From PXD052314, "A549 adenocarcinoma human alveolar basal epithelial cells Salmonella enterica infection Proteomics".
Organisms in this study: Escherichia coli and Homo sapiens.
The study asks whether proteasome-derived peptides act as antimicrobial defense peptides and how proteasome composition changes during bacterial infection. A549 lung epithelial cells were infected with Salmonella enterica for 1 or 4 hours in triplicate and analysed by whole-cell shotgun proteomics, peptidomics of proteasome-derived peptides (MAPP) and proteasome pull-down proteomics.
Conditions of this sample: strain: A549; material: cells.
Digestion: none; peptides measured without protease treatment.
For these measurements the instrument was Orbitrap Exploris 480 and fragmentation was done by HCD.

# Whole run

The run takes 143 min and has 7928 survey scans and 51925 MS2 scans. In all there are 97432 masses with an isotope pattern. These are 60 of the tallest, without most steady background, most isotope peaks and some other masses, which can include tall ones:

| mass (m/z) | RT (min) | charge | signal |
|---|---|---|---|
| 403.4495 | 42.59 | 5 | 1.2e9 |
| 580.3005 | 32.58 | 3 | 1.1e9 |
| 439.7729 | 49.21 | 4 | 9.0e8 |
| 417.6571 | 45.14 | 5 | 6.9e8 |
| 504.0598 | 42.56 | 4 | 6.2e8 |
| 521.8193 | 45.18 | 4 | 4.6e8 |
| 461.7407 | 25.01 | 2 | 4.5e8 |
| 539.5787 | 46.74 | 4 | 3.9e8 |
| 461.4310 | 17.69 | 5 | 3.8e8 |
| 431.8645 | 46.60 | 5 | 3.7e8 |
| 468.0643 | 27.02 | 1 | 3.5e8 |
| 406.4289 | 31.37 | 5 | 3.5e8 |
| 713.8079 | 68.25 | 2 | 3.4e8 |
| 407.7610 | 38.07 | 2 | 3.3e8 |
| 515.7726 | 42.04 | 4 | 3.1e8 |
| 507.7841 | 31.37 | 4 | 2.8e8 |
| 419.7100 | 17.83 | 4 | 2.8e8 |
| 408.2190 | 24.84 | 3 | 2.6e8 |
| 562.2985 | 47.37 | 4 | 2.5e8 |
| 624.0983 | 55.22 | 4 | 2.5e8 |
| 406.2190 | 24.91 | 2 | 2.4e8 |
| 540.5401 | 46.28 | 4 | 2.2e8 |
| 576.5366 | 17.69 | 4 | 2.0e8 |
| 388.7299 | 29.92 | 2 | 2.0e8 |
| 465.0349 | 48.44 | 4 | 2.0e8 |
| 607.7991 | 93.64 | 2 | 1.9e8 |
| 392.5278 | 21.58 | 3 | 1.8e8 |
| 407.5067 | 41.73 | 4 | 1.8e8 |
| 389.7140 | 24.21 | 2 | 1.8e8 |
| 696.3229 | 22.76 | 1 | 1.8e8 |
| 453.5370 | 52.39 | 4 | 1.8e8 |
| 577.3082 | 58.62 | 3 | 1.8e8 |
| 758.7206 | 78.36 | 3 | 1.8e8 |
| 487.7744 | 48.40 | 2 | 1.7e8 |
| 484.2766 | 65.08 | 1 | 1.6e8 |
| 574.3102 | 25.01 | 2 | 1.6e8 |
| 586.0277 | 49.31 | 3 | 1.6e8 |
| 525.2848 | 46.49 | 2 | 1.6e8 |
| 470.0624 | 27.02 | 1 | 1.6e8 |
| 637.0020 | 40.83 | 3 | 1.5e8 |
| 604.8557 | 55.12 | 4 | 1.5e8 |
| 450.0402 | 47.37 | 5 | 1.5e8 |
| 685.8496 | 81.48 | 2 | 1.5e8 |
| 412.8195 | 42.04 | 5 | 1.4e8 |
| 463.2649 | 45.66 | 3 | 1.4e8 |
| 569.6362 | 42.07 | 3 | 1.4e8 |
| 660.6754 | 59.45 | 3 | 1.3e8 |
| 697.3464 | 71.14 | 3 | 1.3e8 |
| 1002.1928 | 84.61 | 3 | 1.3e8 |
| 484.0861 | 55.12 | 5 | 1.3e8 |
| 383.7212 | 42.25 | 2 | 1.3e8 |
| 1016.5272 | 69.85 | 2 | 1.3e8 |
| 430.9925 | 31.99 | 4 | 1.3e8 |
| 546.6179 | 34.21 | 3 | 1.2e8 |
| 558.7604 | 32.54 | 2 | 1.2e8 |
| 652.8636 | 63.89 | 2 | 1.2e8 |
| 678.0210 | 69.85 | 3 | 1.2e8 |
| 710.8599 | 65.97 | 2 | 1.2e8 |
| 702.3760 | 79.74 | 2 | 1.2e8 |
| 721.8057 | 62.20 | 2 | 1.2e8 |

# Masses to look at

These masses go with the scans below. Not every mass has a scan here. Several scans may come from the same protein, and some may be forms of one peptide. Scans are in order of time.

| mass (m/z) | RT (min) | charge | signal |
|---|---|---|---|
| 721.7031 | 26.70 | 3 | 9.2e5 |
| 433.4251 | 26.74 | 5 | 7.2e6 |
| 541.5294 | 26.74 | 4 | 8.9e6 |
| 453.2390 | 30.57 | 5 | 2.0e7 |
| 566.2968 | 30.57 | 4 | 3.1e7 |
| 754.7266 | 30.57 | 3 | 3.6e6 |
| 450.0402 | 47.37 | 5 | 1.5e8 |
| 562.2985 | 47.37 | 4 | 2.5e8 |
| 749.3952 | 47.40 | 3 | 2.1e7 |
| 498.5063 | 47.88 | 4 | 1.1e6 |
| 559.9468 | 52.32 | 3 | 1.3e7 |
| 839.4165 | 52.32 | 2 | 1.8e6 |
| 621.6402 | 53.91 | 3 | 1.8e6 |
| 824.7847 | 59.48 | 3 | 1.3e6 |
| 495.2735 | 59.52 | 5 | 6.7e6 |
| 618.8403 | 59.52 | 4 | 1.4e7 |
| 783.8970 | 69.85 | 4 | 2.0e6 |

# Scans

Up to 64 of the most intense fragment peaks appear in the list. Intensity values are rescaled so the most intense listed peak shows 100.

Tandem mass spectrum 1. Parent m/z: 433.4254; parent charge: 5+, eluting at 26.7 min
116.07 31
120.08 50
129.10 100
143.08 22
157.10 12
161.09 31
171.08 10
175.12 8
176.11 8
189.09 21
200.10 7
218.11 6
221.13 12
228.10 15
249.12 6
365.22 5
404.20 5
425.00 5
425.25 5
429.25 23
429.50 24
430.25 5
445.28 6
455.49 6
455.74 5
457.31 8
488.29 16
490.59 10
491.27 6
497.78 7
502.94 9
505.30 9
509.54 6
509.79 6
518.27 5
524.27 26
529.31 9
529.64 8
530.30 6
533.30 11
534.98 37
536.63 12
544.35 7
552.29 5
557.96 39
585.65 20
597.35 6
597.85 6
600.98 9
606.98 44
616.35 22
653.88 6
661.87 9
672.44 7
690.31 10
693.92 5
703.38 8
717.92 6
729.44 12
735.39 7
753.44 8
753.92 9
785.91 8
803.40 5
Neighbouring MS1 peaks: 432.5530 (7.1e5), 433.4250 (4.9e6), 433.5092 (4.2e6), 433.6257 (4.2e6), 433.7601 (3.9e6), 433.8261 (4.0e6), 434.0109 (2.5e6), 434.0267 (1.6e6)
Fragment matches: {"y1": 175.12, "y5": 488.29, "y6": 616.35, "y7": 729.44, "y7^2": 365.22, "y10^2": 497.78, "y11^2": 533.30, "y12^2": 597.35, "y13^2": 661.87, "y14^2": 735.39, "y14^3": 490.59, "y15^2": 785.91, "y15^3": 524.27, "y16^3": 557.96, "y17^3": 606.98, "b2": 189.09, "y14-CH4SO^2": 703.38, "b2-H2O": 171.08, "b3-H2O": 228.10, "a2": 161.09, "a3": 218.11, "int GV-CO": 129.10, "int GV": 157.10, "int AGA": 200.10, "int FT-CO": 221.13, "int FT": 249.12, "imm. F": 120.08, "y12^2 13C": 597.85}
Shortlist:
* STGVFTTM[Oxidation]EKAGAHLQGGAKR (prob. 99%)
Protein: Glyceraldehyde-3-phosphate dehydrogenase (GAPDH, P04406)

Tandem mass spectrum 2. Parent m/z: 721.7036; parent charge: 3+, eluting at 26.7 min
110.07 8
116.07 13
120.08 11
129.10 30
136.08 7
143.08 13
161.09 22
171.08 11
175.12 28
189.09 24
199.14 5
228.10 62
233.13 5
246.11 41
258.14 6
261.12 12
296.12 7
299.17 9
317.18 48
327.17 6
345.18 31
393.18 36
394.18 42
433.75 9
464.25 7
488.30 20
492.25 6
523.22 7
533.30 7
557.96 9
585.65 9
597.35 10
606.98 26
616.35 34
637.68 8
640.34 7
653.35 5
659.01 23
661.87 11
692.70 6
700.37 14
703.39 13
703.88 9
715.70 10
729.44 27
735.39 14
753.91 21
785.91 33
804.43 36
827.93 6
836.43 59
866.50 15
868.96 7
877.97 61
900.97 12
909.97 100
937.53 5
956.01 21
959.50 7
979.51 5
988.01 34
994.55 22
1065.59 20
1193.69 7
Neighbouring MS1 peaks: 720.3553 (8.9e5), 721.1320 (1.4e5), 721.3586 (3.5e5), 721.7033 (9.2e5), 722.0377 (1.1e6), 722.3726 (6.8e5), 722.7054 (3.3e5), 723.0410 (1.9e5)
The same neutral mass as scan 1, in a different charge state and at about the same time. The peaks in common include scan 1's y5, y6, y7, y11^2, y12^2, y13^2, y14^2 and y15^2.
Fragment matches: {"y1": 175.12, "y5": 488.30, "y6": 616.35, "y7": 729.44, "y8": 866.50, "y8^2": 433.75, "y9": 937.53, "y10": 994.55, "y11": 1065.59, "y11^2": 533.30, "y12": 1193.69, "y12^2": 597.35, "y13^2": 661.87, "y14^2": 735.39, "y15^2": 785.91, "y16^2": 836.43, "y17^2": 909.97, "y18^2": 959.50, "y19^2": 988.01, "y19^3": 659.01, "y20^3": 692.70, "b2": 189.09, "b3": 246.11, "b4": 345.18, "b5": 492.25, "y13-NH3^2": 653.35, "y14-CH4SO^2": 703.39, "y15-CH4SO^2": 753.91, "y16-CH4SO^2": 804.43, "y16-NH3^2": 827.93, "y17-CH4SO^2": 877.97, "y17-H2O^2": 900.97, "y19-CH4SO^2": 956.01, "b2-H2O": 171.08, "b3-H2O": 228.10, "b4-H2O": 327.17, "a2": 161.09, "a4": 317.18, "a5": 464.25, "prec-CH4SO^3": 700.37, "prec-H2O^3": 715.70, "int EK": 258.14, "int LQG": 299.17, "imm. H": 110.07, "imm. F": 120.08}
Shortlist:
* STGVFTTM[Oxidation]EKAGAHLQGGAKR (prob. 99%)
Protein: Glyceraldehyde-3-phosphate dehydrogenase (GAPDH, P04406)

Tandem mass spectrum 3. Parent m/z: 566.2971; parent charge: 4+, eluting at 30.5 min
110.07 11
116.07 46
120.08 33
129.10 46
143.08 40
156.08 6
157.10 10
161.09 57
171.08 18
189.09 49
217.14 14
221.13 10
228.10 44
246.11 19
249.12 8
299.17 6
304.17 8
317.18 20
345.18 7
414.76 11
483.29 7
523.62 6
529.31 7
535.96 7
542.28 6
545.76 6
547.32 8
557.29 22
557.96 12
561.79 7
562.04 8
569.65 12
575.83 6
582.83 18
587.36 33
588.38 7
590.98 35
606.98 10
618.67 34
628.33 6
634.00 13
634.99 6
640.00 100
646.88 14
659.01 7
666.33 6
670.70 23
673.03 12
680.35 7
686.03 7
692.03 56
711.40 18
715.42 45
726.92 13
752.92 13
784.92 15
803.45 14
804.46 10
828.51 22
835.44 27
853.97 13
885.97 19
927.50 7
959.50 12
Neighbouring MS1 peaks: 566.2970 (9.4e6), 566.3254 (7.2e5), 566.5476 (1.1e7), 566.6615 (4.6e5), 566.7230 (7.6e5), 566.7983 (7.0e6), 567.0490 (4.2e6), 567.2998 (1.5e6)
Relative to scan 1, this peptide measures about 99.07 Da heavier. Shared peaks include scan 1's b2. Moved by the same mass, divided by the ion's charge: that scan's y5 to 587.36 (y6 here), y6 to 715.42 (y7 here), y7 to 828.51 (y8 here), y7^2 to 414.76 (y8^2 here), y10^2 to 547.32 (y11^2 here).
Fragment matches: {"y6": 587.36, "y7": 715.42, "y8": 828.51, "y8^2": 414.76, "y9^2": 483.29, "y11^2": 547.32, "y12^2": 582.83, "y13^2": 646.88, "y14^2": 711.40, "y15^2": 784.92, "y15^3": 523.62, "y16^2": 835.44, "y16^3": 557.29, "y17^2": 885.97, "y17^3": 590.98, "y18^2": 959.50, "y18^3": 640.00, "y19^3": 673.03, "y20^3": 692.03, "b2": 189.09, "b3": 246.11, "b4": 345.18, "y15-CH4SO^2": 752.92, "y16-CH4SO^2": 803.45, "y17-CH4SO^2": 853.97, "y18-CH4SO^2": 927.50, "b2-H2O": 171.08, "b3-H2O": 228.10, "a2": 161.09, "a4": 317.18, "prec-H2O^4": 561.79, "prec-NH3^4": 562.04, "int GV-CO": 129.10, "int GV": 157.10, "int FT-CO": 221.13, "int FT": 249.12, "int LQG": 299.17, "int GVF": 304.17, "imm. H": 110.07, "imm. F": 120.08}
Shortlist:
* STGVFTTM[Oxidation]EKAGAHLQGGAKRV (prob. 99%)
Protein: Glyceraldehyde-3-phosphate dehydrogenase (GAPDH, P04406)

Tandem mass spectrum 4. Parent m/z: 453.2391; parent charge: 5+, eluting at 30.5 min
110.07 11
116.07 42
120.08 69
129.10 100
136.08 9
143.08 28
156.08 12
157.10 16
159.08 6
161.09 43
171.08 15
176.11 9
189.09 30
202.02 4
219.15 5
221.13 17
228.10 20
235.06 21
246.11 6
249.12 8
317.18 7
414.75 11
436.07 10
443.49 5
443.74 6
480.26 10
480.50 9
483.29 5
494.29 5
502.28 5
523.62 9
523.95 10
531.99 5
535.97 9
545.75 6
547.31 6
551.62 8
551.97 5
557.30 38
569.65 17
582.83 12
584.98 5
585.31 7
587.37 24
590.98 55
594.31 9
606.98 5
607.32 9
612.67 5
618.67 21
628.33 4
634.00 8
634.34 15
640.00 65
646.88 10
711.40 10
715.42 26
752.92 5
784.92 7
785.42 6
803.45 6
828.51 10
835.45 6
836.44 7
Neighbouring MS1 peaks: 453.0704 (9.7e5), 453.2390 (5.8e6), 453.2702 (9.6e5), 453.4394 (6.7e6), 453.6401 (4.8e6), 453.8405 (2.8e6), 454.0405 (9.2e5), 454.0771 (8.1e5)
Same neutral mass as scan 3, in a different charge state and at about the same time. Shared peaks include that scan's y13^2, y14^2, y15^2, y15^3, y16^2, y16^3, y17^3 and y18^3.
Fragment matches: {"y6": 587.37, "y7": 715.42, "y8": 828.51, "y8^2": 414.75, "y9^2": 483.29, "y12^2": 582.83, "y13^2": 646.88, "y14^2": 711.40, "y15^2": 784.92, "y15^3": 523.62, "y16^2": 835.45, "y16^3": 557.30, "y17^3": 590.98, "y18^3": 640.00, "b2": 189.09, "b3": 246.11, "y15-CH4SO^2": 752.92, "b2-H2O": 171.08, "b3-H2O": 228.10, "a2": 161.09, "int GV-CO": 129.10, "int GV": 157.10, "int TG": 159.08, "int FT-CO": 221.13, "int FT": 249.12, "imm. H": 110.07, "imm. F": 120.08, "y15^3 13C": 523.95}
Shortlist:
* STGVFTTM[Oxidation]EKAGAHLQGGAKRV (prob. 99%)
Protein: Glyceraldehyde-3-phosphate dehydrogenase (GAPDH, P04406)

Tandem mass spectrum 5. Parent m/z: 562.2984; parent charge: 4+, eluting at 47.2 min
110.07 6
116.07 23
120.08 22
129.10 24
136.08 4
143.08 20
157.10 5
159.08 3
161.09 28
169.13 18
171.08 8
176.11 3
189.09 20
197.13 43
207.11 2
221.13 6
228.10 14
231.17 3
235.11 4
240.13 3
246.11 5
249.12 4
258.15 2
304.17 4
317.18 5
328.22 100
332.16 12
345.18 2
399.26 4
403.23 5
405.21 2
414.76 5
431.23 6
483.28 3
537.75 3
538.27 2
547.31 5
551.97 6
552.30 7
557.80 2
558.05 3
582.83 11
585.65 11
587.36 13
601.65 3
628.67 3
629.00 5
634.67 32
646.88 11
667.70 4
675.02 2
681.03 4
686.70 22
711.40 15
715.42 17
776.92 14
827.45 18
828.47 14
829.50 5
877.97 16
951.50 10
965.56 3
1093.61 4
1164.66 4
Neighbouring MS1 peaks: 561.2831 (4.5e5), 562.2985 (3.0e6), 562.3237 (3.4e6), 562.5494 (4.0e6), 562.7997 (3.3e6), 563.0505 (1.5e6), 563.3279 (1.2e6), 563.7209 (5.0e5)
Relative to scan 4, the neutral mass is about 15.99 Da lighter. Recurring here: scan 4's b3, y6, y7, y8^2, y9^2, y12^2, y13^2 and y14^2. Shifted by that mass, divided by the ion's charge: that scan's y15^2 to 776.92, y16^2 to 827.45, y16^3 to 551.97, y17^3 to 585.65, y18^3 to 634.67.
Fragment matches: {"y6": 587.36, "y7": 715.42, "y8^2": 414.76, "y9": 965.56, "y9^2": 483.28, "y11^2": 547.31, "y12": 1164.66, "y12^2": 582.83, "y13^2": 646.88, "y14^2": 711.40, "y15^2": 776.92, "y16^2": 827.45, "y16^3": 551.97, "y17^2": 877.97, "y17^3": 585.65, "y18^2": 951.50, "y18^3": 634.67, "y19^3": 667.70, "y20^3": 686.70, "b2": 189.09, "b3": 246.11, "b4": 345.18, "b2-H2O": 171.08, "b3-H2O": 228.10, "a2": 161.09, "a4": 317.18, "prec-H2O^4": 557.80, "int GV-CO": 129.10, "int GV": 157.10, "int TG": 159.08, "int FT-CO": 221.13, "int EK-H2O": 240.13, "int FT": 249.12, "int EK": 258.15, "int GVF": 304.17, "int TGVF": 405.21, "imm. H": 110.07, "imm. F": 120.08, "y16^3 13C": 552.30, "prec-H2O^4 13C": 558.05}
Shortlist:
* STGVFTTMEKAGAHLQGGAKRV (prob. 99%)
Protein: Glyceraldehyde-3-phosphate dehydrogenase (GAPDH, P04406)

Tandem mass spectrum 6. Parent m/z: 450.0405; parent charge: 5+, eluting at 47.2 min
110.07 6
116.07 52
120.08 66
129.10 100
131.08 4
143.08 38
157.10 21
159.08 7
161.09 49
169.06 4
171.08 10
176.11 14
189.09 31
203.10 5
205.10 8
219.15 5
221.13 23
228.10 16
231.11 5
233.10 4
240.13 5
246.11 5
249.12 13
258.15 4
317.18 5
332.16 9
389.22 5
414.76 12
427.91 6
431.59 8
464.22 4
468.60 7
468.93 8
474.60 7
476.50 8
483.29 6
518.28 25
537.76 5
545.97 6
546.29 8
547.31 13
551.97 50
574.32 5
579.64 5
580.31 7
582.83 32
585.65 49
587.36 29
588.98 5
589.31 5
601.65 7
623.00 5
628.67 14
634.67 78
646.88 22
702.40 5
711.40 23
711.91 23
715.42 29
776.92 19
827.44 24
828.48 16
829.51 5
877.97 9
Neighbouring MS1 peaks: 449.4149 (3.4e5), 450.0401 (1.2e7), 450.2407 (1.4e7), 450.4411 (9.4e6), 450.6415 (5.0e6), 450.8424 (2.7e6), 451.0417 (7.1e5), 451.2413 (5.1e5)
The same neutral mass as scan 5, at another charge and at about the same time. Recurring here: scan 5's y13^2, y14^2, y15^2, y16^2, y16^3, y17^2, y17^3 and y18^3.
Fragment matches: {"y6": 587.36, "y7": 715.42, "y8^2": 414.76, "y9^2": 483.29, "y11^2": 547.31, "y12^2": 582.83, "y13^2": 646.88, "y13^3": 431.59, "y14^2": 711.40, "y14^3": 474.60, "y15^2": 776.92, "y15^3": 518.28, "y16^2": 827.44, "y16^3": 551.97, "y17^2": 877.97, "y17^3": 585.65, "y18^3": 634.67, "b2": 189.09, "b3": 246.11, "y12-NH3^2": 574.32, "y14-H2O^2": 702.40, "b2-H2O": 171.08, "b3-H2O": 228.10, "a2": 161.09, "int GV-CO": 129.10, "int TG-CO": 131.08, "int GV": 157.10, "int TG": 159.08, "int TT": 203.10, "int TM-CO": 205.10, "int FT-CO": 221.13, "int FT-H2O": 231.11, "int TM": 233.10, "int EK-H2O": 240.13, "int FT": 249.12, "int EK": 258.15, "imm. H": 110.07, "imm. F": 120.08, "y14^2 13C": 711.91}
Shortlist:
* STGVFTTMEKAGAHLQGGAKRV (prob. 99%)
Protein: Glyceraldehyde-3-phosphate dehydrogenase (GAPDH, P04406)

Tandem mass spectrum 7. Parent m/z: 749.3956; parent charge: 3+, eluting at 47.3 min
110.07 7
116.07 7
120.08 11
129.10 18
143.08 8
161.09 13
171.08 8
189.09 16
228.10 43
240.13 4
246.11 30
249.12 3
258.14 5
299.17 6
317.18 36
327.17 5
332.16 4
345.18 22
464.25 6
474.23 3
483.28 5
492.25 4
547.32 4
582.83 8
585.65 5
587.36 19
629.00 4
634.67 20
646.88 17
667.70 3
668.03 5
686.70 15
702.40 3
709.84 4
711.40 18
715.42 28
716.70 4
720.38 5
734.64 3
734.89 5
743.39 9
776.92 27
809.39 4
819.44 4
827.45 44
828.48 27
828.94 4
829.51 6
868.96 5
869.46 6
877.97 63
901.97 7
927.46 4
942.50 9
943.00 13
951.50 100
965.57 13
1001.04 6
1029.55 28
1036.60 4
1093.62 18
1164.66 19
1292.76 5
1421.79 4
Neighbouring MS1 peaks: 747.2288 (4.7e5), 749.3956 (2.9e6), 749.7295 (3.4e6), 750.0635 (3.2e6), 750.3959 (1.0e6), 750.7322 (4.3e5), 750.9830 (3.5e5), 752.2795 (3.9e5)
Same neutral mass as scan 5, in a different charge state and at about the same time. Recurring here: scan 5's y13^2, y14^2, y15^2, y16^2, y17^2, y18^2, y19^3 and y20^3.
Fragment matches: {"y6": 587.36, "y7": 715.42, "y9": 965.57, "y9^2": 483.28, "y10": 1036.60, "y11": 1093.62, "y11^2": 547.32, "y12": 1164.66, "y12^2": 582.83, "y13": 1292.76, "y13^2": 646.88, "y14": 1421.79, "y14^2": 711.40, "y15^2": 776.92, "y16^2": 827.45, "y17^2": 877.97, "y18^2": 951.50, "y19^2": 1001.04, "y19^3": 667.70, "y20^2": 1029.55, "y20^3": 686.70, "y21^3": 720.38, "b2": 189.09, "b3": 246.11, "b4": 345.18, "b5": 492.25, "b14^2": 709.84, "y14-H2O^2": 702.40, "y17-H2O^2": 868.96, "y17-NH3^2": 869.46, "y18-H2O^2": 942.50, "y18-NH3^2": 943.00, "b2-H2O": 171.08, "b3-H2O": 228.10, "b4-H2O": 327.17, "b5-H2O": 474.23, "a2": 161.09, "a4": 317.18, "a5": 464.25, "prec-H2O^3": 743.39, "int EK-H2O": 240.13, "int FT": 249.12, "int EK": 258.14, "int LQG": 299.17, "imm. H": 110.07, "imm. F": 120.08, "y19^3 13C": 668.03}
Shortlist:
* STGVFTTMEKAGAHLQGGAKRV (prob. 99%)
Protein: Glyceraldehyde-3-phosphate dehydrogenase (GAPDH, P04406)

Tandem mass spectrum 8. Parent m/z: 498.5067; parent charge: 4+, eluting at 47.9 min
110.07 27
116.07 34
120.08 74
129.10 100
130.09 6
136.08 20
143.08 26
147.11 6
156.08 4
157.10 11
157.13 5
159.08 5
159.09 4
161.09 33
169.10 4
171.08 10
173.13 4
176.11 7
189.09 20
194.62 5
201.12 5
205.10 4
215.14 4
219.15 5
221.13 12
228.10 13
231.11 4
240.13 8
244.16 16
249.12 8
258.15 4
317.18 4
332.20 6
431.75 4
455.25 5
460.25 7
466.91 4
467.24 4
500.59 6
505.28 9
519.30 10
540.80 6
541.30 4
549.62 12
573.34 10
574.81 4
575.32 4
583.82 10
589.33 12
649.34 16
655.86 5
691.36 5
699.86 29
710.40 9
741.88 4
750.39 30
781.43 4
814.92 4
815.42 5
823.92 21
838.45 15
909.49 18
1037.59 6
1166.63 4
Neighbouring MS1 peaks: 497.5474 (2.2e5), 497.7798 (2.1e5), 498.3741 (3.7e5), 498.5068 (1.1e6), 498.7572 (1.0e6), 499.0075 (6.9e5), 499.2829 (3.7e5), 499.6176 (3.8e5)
Compared with scan 5, this peptide measures about 255.17 Da lighter. Recurring here: that scan's b2. Shifted by that mass, divided by the ion's charge: that scan's y7 to 460.25 (y5 here), y9 to 710.40 (y7 here), y12 to 909.49 (y10 here), y12^2 to 455.25 (y10^2 here), y13^2 to 519.30 (y11^2 here).
Fragment matches: {"y1": 147.11, "y5": 460.25, "y6": 573.34, "y7": 710.40, "y8": 781.43, "y9": 838.45, "y10": 909.49, "y10^2": 455.25, "y11": 1037.59, "y11^2": 519.30, "y12": 1166.63, "y12^2": 583.82, "y13^2": 649.34, "y14^2": 699.86, "y14^3": 466.91, "y15^2": 750.39, "y15^3": 500.59, "y16^2": 823.92, "y16^3": 549.62, "b2": 189.09, "y1-H2O": 129.10, "y1-NH3": 130.09, "y2-NH3": 201.12, "y3-NH3": 258.15, "y12-H2O^2": 574.81, "y16-H2O^2": 814.92, "b2-H2O": 171.08, "b3-H2O": 228.10, "a2": 161.09, "int GV": 157.10, "int TG": 159.08, "int FT-CO": 221.13, "int FT-H2O": 231.11, "int FT": 249.12, "imm. H": 110.07, "imm. F": 120.08, "y12-H2O^2 13C": 575.32, "y16-H2O^2 13C": 815.42}
Shortlist:
* STGVFTTMEKAGAHLQGGAK (prob. 99%)
Protein: Glyceraldehyde-3-phosphate dehydrogenase (GAPDH, P04406)

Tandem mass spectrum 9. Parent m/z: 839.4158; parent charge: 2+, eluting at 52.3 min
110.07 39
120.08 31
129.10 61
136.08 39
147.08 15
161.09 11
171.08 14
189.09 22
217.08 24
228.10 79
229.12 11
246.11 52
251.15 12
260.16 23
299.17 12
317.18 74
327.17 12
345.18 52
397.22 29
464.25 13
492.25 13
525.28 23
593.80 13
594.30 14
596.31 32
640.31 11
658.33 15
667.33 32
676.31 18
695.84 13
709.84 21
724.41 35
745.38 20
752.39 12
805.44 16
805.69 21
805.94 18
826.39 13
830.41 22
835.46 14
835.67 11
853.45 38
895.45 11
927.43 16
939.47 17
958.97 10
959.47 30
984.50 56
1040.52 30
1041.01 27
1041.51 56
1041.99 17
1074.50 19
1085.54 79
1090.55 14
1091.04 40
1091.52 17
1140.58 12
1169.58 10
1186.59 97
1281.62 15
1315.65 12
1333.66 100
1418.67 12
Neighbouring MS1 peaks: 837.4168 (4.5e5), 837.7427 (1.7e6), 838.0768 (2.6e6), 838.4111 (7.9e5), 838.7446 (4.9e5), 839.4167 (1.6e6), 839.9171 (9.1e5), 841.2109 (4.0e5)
Compared with scan 8, this peptide measures about 313.18 Da lighter. Shared peaks include that scan's b2. Shifted by that mass: scan 8's y5 to 147.08 (y1 here), y6 to 260.16 (y2 here), y7 to 397.22 (y3 here), y9 to 525.28 (y5 here), y10 to 596.31 (y6 here).
Fragment matches: {"y1": 147.08, "y2": 260.16, "y3": 397.22, "y5": 525.28, "y6": 596.31, "y7": 724.41, "y8": 853.45, "y9": 984.50, "y10": 1085.54, "y11": 1186.59, "y11^2": 593.80, "y12": 1333.66, "y12^2": 667.33, "y14^2": 745.38, "b2": 189.09, "b3": 246.11, "b4": 345.18, "b5": 492.25, "b13": 1281.62, "b14": 1418.67, "b14^2": 709.84, "y12-H2O": 1315.65, "y12-H2O^2": 658.33, "b2-H2O": 171.08, "b3-H2O": 228.10, "b4-H2O": 327.17, "a2": 161.09, "a4": 317.18, "a5": 464.25, "prec-H2O^2": 830.41, "int HL": 251.15, "imm. H": 110.07, "imm. F": 120.08, "y11^2 13C": 594.30}
Shortlist:
* STGVFTTMEKAGAHLQ (prob. 99%)
Protein: Glyceraldehyde-3-phosphate dehydrogenase (GAPDH, P04406)

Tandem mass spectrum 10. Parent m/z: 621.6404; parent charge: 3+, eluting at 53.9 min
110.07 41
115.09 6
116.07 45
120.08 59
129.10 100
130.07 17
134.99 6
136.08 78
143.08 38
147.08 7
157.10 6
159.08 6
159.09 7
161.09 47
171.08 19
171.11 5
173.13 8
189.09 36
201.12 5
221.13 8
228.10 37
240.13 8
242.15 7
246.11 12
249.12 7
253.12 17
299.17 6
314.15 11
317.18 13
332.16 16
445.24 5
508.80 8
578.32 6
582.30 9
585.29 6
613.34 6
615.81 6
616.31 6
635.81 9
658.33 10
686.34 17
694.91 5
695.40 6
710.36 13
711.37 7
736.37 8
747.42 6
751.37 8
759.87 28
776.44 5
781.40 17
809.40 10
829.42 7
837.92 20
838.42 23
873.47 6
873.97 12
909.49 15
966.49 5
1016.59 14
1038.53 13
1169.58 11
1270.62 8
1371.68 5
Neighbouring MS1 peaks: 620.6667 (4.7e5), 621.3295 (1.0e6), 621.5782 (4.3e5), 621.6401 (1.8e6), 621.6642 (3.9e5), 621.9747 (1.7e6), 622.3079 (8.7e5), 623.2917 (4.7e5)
Against scan 8, this peptide measures about 128.10 Da lighter. Recurring here: that scan's b2. Moved by the same mass: scan 8's y5 to 332.16 (y4 here), y6 to 445.24 (y5 here), y7 to 582.30 (y6 here), y9 to 710.36 (y8 here), y10 to 781.40 (y9 here).
Fragment matches: {"y2": 147.08, "y4": 332.16, "y5": 445.24, "y6": 582.30, "y8": 710.36, "y9": 781.40, "y10": 909.49, "y11": 1038.53, "y12": 1169.58, "y12^2": 585.29, "y13": 1270.62, "y13^2": 635.81, "y14": 1371.68, "y14^2": 686.34, "y15^2": 759.87, "y16^2": 809.40, "y17^2": 837.92, "b2": 189.09, "b3": 246.11, "y4-H2O": 314.15, "b2-H2O": 171.08, "b3-H2O": 228.10, "a2": 161.09, "int GV-CO": 129.10, "int GV": 157.10, "int TG": 159.08, "int FT-CO": 221.13, "int LQ": 242.15, "int FT": 249.12, "int LQG": 299.17, "imm. H": 110.07, "imm. F": 120.08, "y17^2 13C": 838.42}
Shortlist:
* STGVFTTMEKAGAHLQGGA (prob. 99%)
Protein: Glyceraldehyde-3-phosphate dehydrogenase (GAPDH, P04406)

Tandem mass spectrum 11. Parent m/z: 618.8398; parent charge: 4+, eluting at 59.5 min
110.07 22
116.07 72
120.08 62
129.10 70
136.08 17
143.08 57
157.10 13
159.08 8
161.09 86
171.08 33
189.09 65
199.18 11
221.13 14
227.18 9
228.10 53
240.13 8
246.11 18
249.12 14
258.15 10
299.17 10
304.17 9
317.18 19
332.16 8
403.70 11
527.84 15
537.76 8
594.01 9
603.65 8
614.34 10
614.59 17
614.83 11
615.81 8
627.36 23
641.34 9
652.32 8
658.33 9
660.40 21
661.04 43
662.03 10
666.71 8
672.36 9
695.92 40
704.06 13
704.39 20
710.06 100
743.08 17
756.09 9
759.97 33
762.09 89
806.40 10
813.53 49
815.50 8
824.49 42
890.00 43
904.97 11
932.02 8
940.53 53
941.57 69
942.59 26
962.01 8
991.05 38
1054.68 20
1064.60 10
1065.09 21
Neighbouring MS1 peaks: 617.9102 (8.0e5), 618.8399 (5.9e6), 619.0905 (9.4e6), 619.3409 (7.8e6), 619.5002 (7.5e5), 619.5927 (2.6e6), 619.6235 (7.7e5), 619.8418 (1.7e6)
Compared with scan 6, this peptide measures about 226.16 Da heavier. Shared peaks include scan 6's b2 and b3. Shifted by that mass, divided by the ion's charge: scan 6's y6 to 813.53 (y8 here), y8^2 to 527.84 (y10^2 here), y11^2 to 660.40 (y13^2 here), y12^2 to 695.92 (y14^2 here), y13^2 to 759.97 (y15^2 here).
Fragment matches: {"y8": 813.53, "y10": 1054.68, "y10^2": 527.84, "y13^2": 660.40, "y14^2": 695.92, "y15^2": 759.97, "y16^2": 824.49, "y17^2": 890.00, "y18^2": 940.53, "y18^3": 627.36, "y19^2": 991.05, "y19^3": 661.04, "y20^3": 710.06, "y21^3": 743.08, "y22^3": 762.09, "b2": 189.09, "b3": 246.11, "b20^3": 658.33, "y2-H2O": 227.18, "y18-NH3^2": 932.02, "b2-H2O": 171.08, "b3-H2O": 228.10, "a2": 161.09, "prec-H2O^4": 614.34, "prec-NH3^4": 614.59, "int GV-CO": 129.10, "int GV": 157.10, "int TG": 159.08, "int FT-CO": 221.13, "int EK-H2O": 240.13, "int FT": 249.12, "int EK": 258.15, "int LQG": 299.17, "int GVF": 304.17, "imm. H": 110.07, "imm. F": 120.08, "prec-NH3^4 13C": 614.83}
Shortlist:
* STGVFTTMEKAGAHLQGGAKRVII (prob. 99%)
Protein: Glyceraldehyde-3-phosphate dehydrogenase (GAPDH, P04406)

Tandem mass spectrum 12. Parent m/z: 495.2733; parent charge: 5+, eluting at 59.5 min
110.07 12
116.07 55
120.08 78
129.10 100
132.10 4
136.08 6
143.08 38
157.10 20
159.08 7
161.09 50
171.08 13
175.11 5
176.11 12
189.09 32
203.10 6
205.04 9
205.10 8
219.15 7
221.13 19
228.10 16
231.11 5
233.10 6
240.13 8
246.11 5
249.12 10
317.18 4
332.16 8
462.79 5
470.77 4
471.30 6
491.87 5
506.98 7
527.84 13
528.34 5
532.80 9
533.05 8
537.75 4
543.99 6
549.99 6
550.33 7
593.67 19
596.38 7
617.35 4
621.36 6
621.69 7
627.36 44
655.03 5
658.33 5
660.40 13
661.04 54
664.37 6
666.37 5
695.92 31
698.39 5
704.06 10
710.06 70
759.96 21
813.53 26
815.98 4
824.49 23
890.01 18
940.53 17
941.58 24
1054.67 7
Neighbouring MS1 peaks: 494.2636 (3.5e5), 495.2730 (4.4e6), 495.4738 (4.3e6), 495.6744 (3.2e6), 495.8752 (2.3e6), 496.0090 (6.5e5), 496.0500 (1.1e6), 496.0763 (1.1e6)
Same neutral mass as scan 11, in a different charge state and at about the same time. Recurring here: that scan's y14^2, y15^2, y16^2, y17^2, y18^2, y18^3, y19^3 and y20^3.
Fragment matches: {"y1": 132.10, "y8": 813.53, "y9": 941.58, "y9^2": 471.30, "y10": 1054.67, "y10^2": 527.84, "y13^2": 660.40, "y14^2": 695.92, "y15^2": 759.96, "y15^3": 506.98, "y16^2": 824.49, "y16^3": 549.99, "y17^2": 890.01, "y17^3": 593.67, "y18^2": 940.53, "y18^3": 627.36, "y19^3": 661.04, "y20^3": 710.06, "b2": 189.09, "b3": 246.11, "y9-NH3^2": 462.79, "y16-NH3^2": 815.98, "b2-H2O": 171.08, "b3-H2O": 228.10, "a2": 161.09, "prec-NH3^5": 491.87, "int GV-CO": 129.10, "int GV": 157.10, "int TG": 159.08, "int TT-CO": 175.11, "int TT": 203.10, "int TM-CO": 205.10, "int FT-CO": 221.13, "int FT-H2O": 231.11, "int TM": 233.10, "int FT": 249.12, "imm. H": 110.07, "imm. F": 120.08, "y16^3 13C": 550.33}
Shortlist:
* STGVFTTMEKAGAHLQGGAKRVII (prob. 99%)
Protein: Glyceraldehyde-3-phosphate dehydrogenase (GAPDH, P04406)

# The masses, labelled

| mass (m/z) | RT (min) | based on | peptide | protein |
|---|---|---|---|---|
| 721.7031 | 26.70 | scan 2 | STGVFTTM[Oxidation]EKAGAHLQGGAKR | GAPDH |
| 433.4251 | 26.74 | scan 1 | STGVFTTM[Oxidation]EKAGAHLQGGAKR | GAPDH |
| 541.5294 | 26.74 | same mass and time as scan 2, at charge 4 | STGVFTTM[Oxidation]EKAGAHLQGGAKR | GAPDH |
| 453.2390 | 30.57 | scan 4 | STGVFTTM[Oxidation]EKAGAHLQGGAKRV | GAPDH |
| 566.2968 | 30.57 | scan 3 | STGVFTTM[Oxidation]EKAGAHLQGGAKRV | GAPDH |
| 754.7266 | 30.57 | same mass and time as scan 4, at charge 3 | STGVFTTM[Oxidation]EKAGAHLQGGAKRV | GAPDH |
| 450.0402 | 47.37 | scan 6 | STGVFTTMEKAGAHLQGGAKRV | GAPDH |
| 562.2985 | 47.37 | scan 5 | STGVFTTMEKAGAHLQGGAKRV | GAPDH |
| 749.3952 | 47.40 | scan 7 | STGVFTTMEKAGAHLQGGAKRV | GAPDH |
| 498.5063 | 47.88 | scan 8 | STGVFTTMEKAGAHLQGGAK | GAPDH |
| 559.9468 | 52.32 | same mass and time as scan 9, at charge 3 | STGVFTTMEKAGAHLQ | GAPDH |
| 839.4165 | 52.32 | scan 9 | STGVFTTMEKAGAHLQ | GAPDH |
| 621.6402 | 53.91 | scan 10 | STGVFTTMEKAGAHLQGGA | GAPDH |
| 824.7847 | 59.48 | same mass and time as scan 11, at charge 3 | STGVFTTMEKAGAHLQGGAKRVII | GAPDH |
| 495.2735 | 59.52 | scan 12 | STGVFTTMEKAGAHLQGGAKRVII | GAPDH |
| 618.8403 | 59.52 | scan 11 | STGVFTTMEKAGAHLQGGAKRVII | GAPDH |
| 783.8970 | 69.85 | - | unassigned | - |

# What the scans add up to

- Scans 1, 2, 3, 4, 5, 6, 7, 8, 9, 10, 11 and 12: 6 peptides of Glyceraldehyde-3-phosphate dehydrogenase (GAPDH, P04406). These scans cover residues 98-121 of its 335 residues.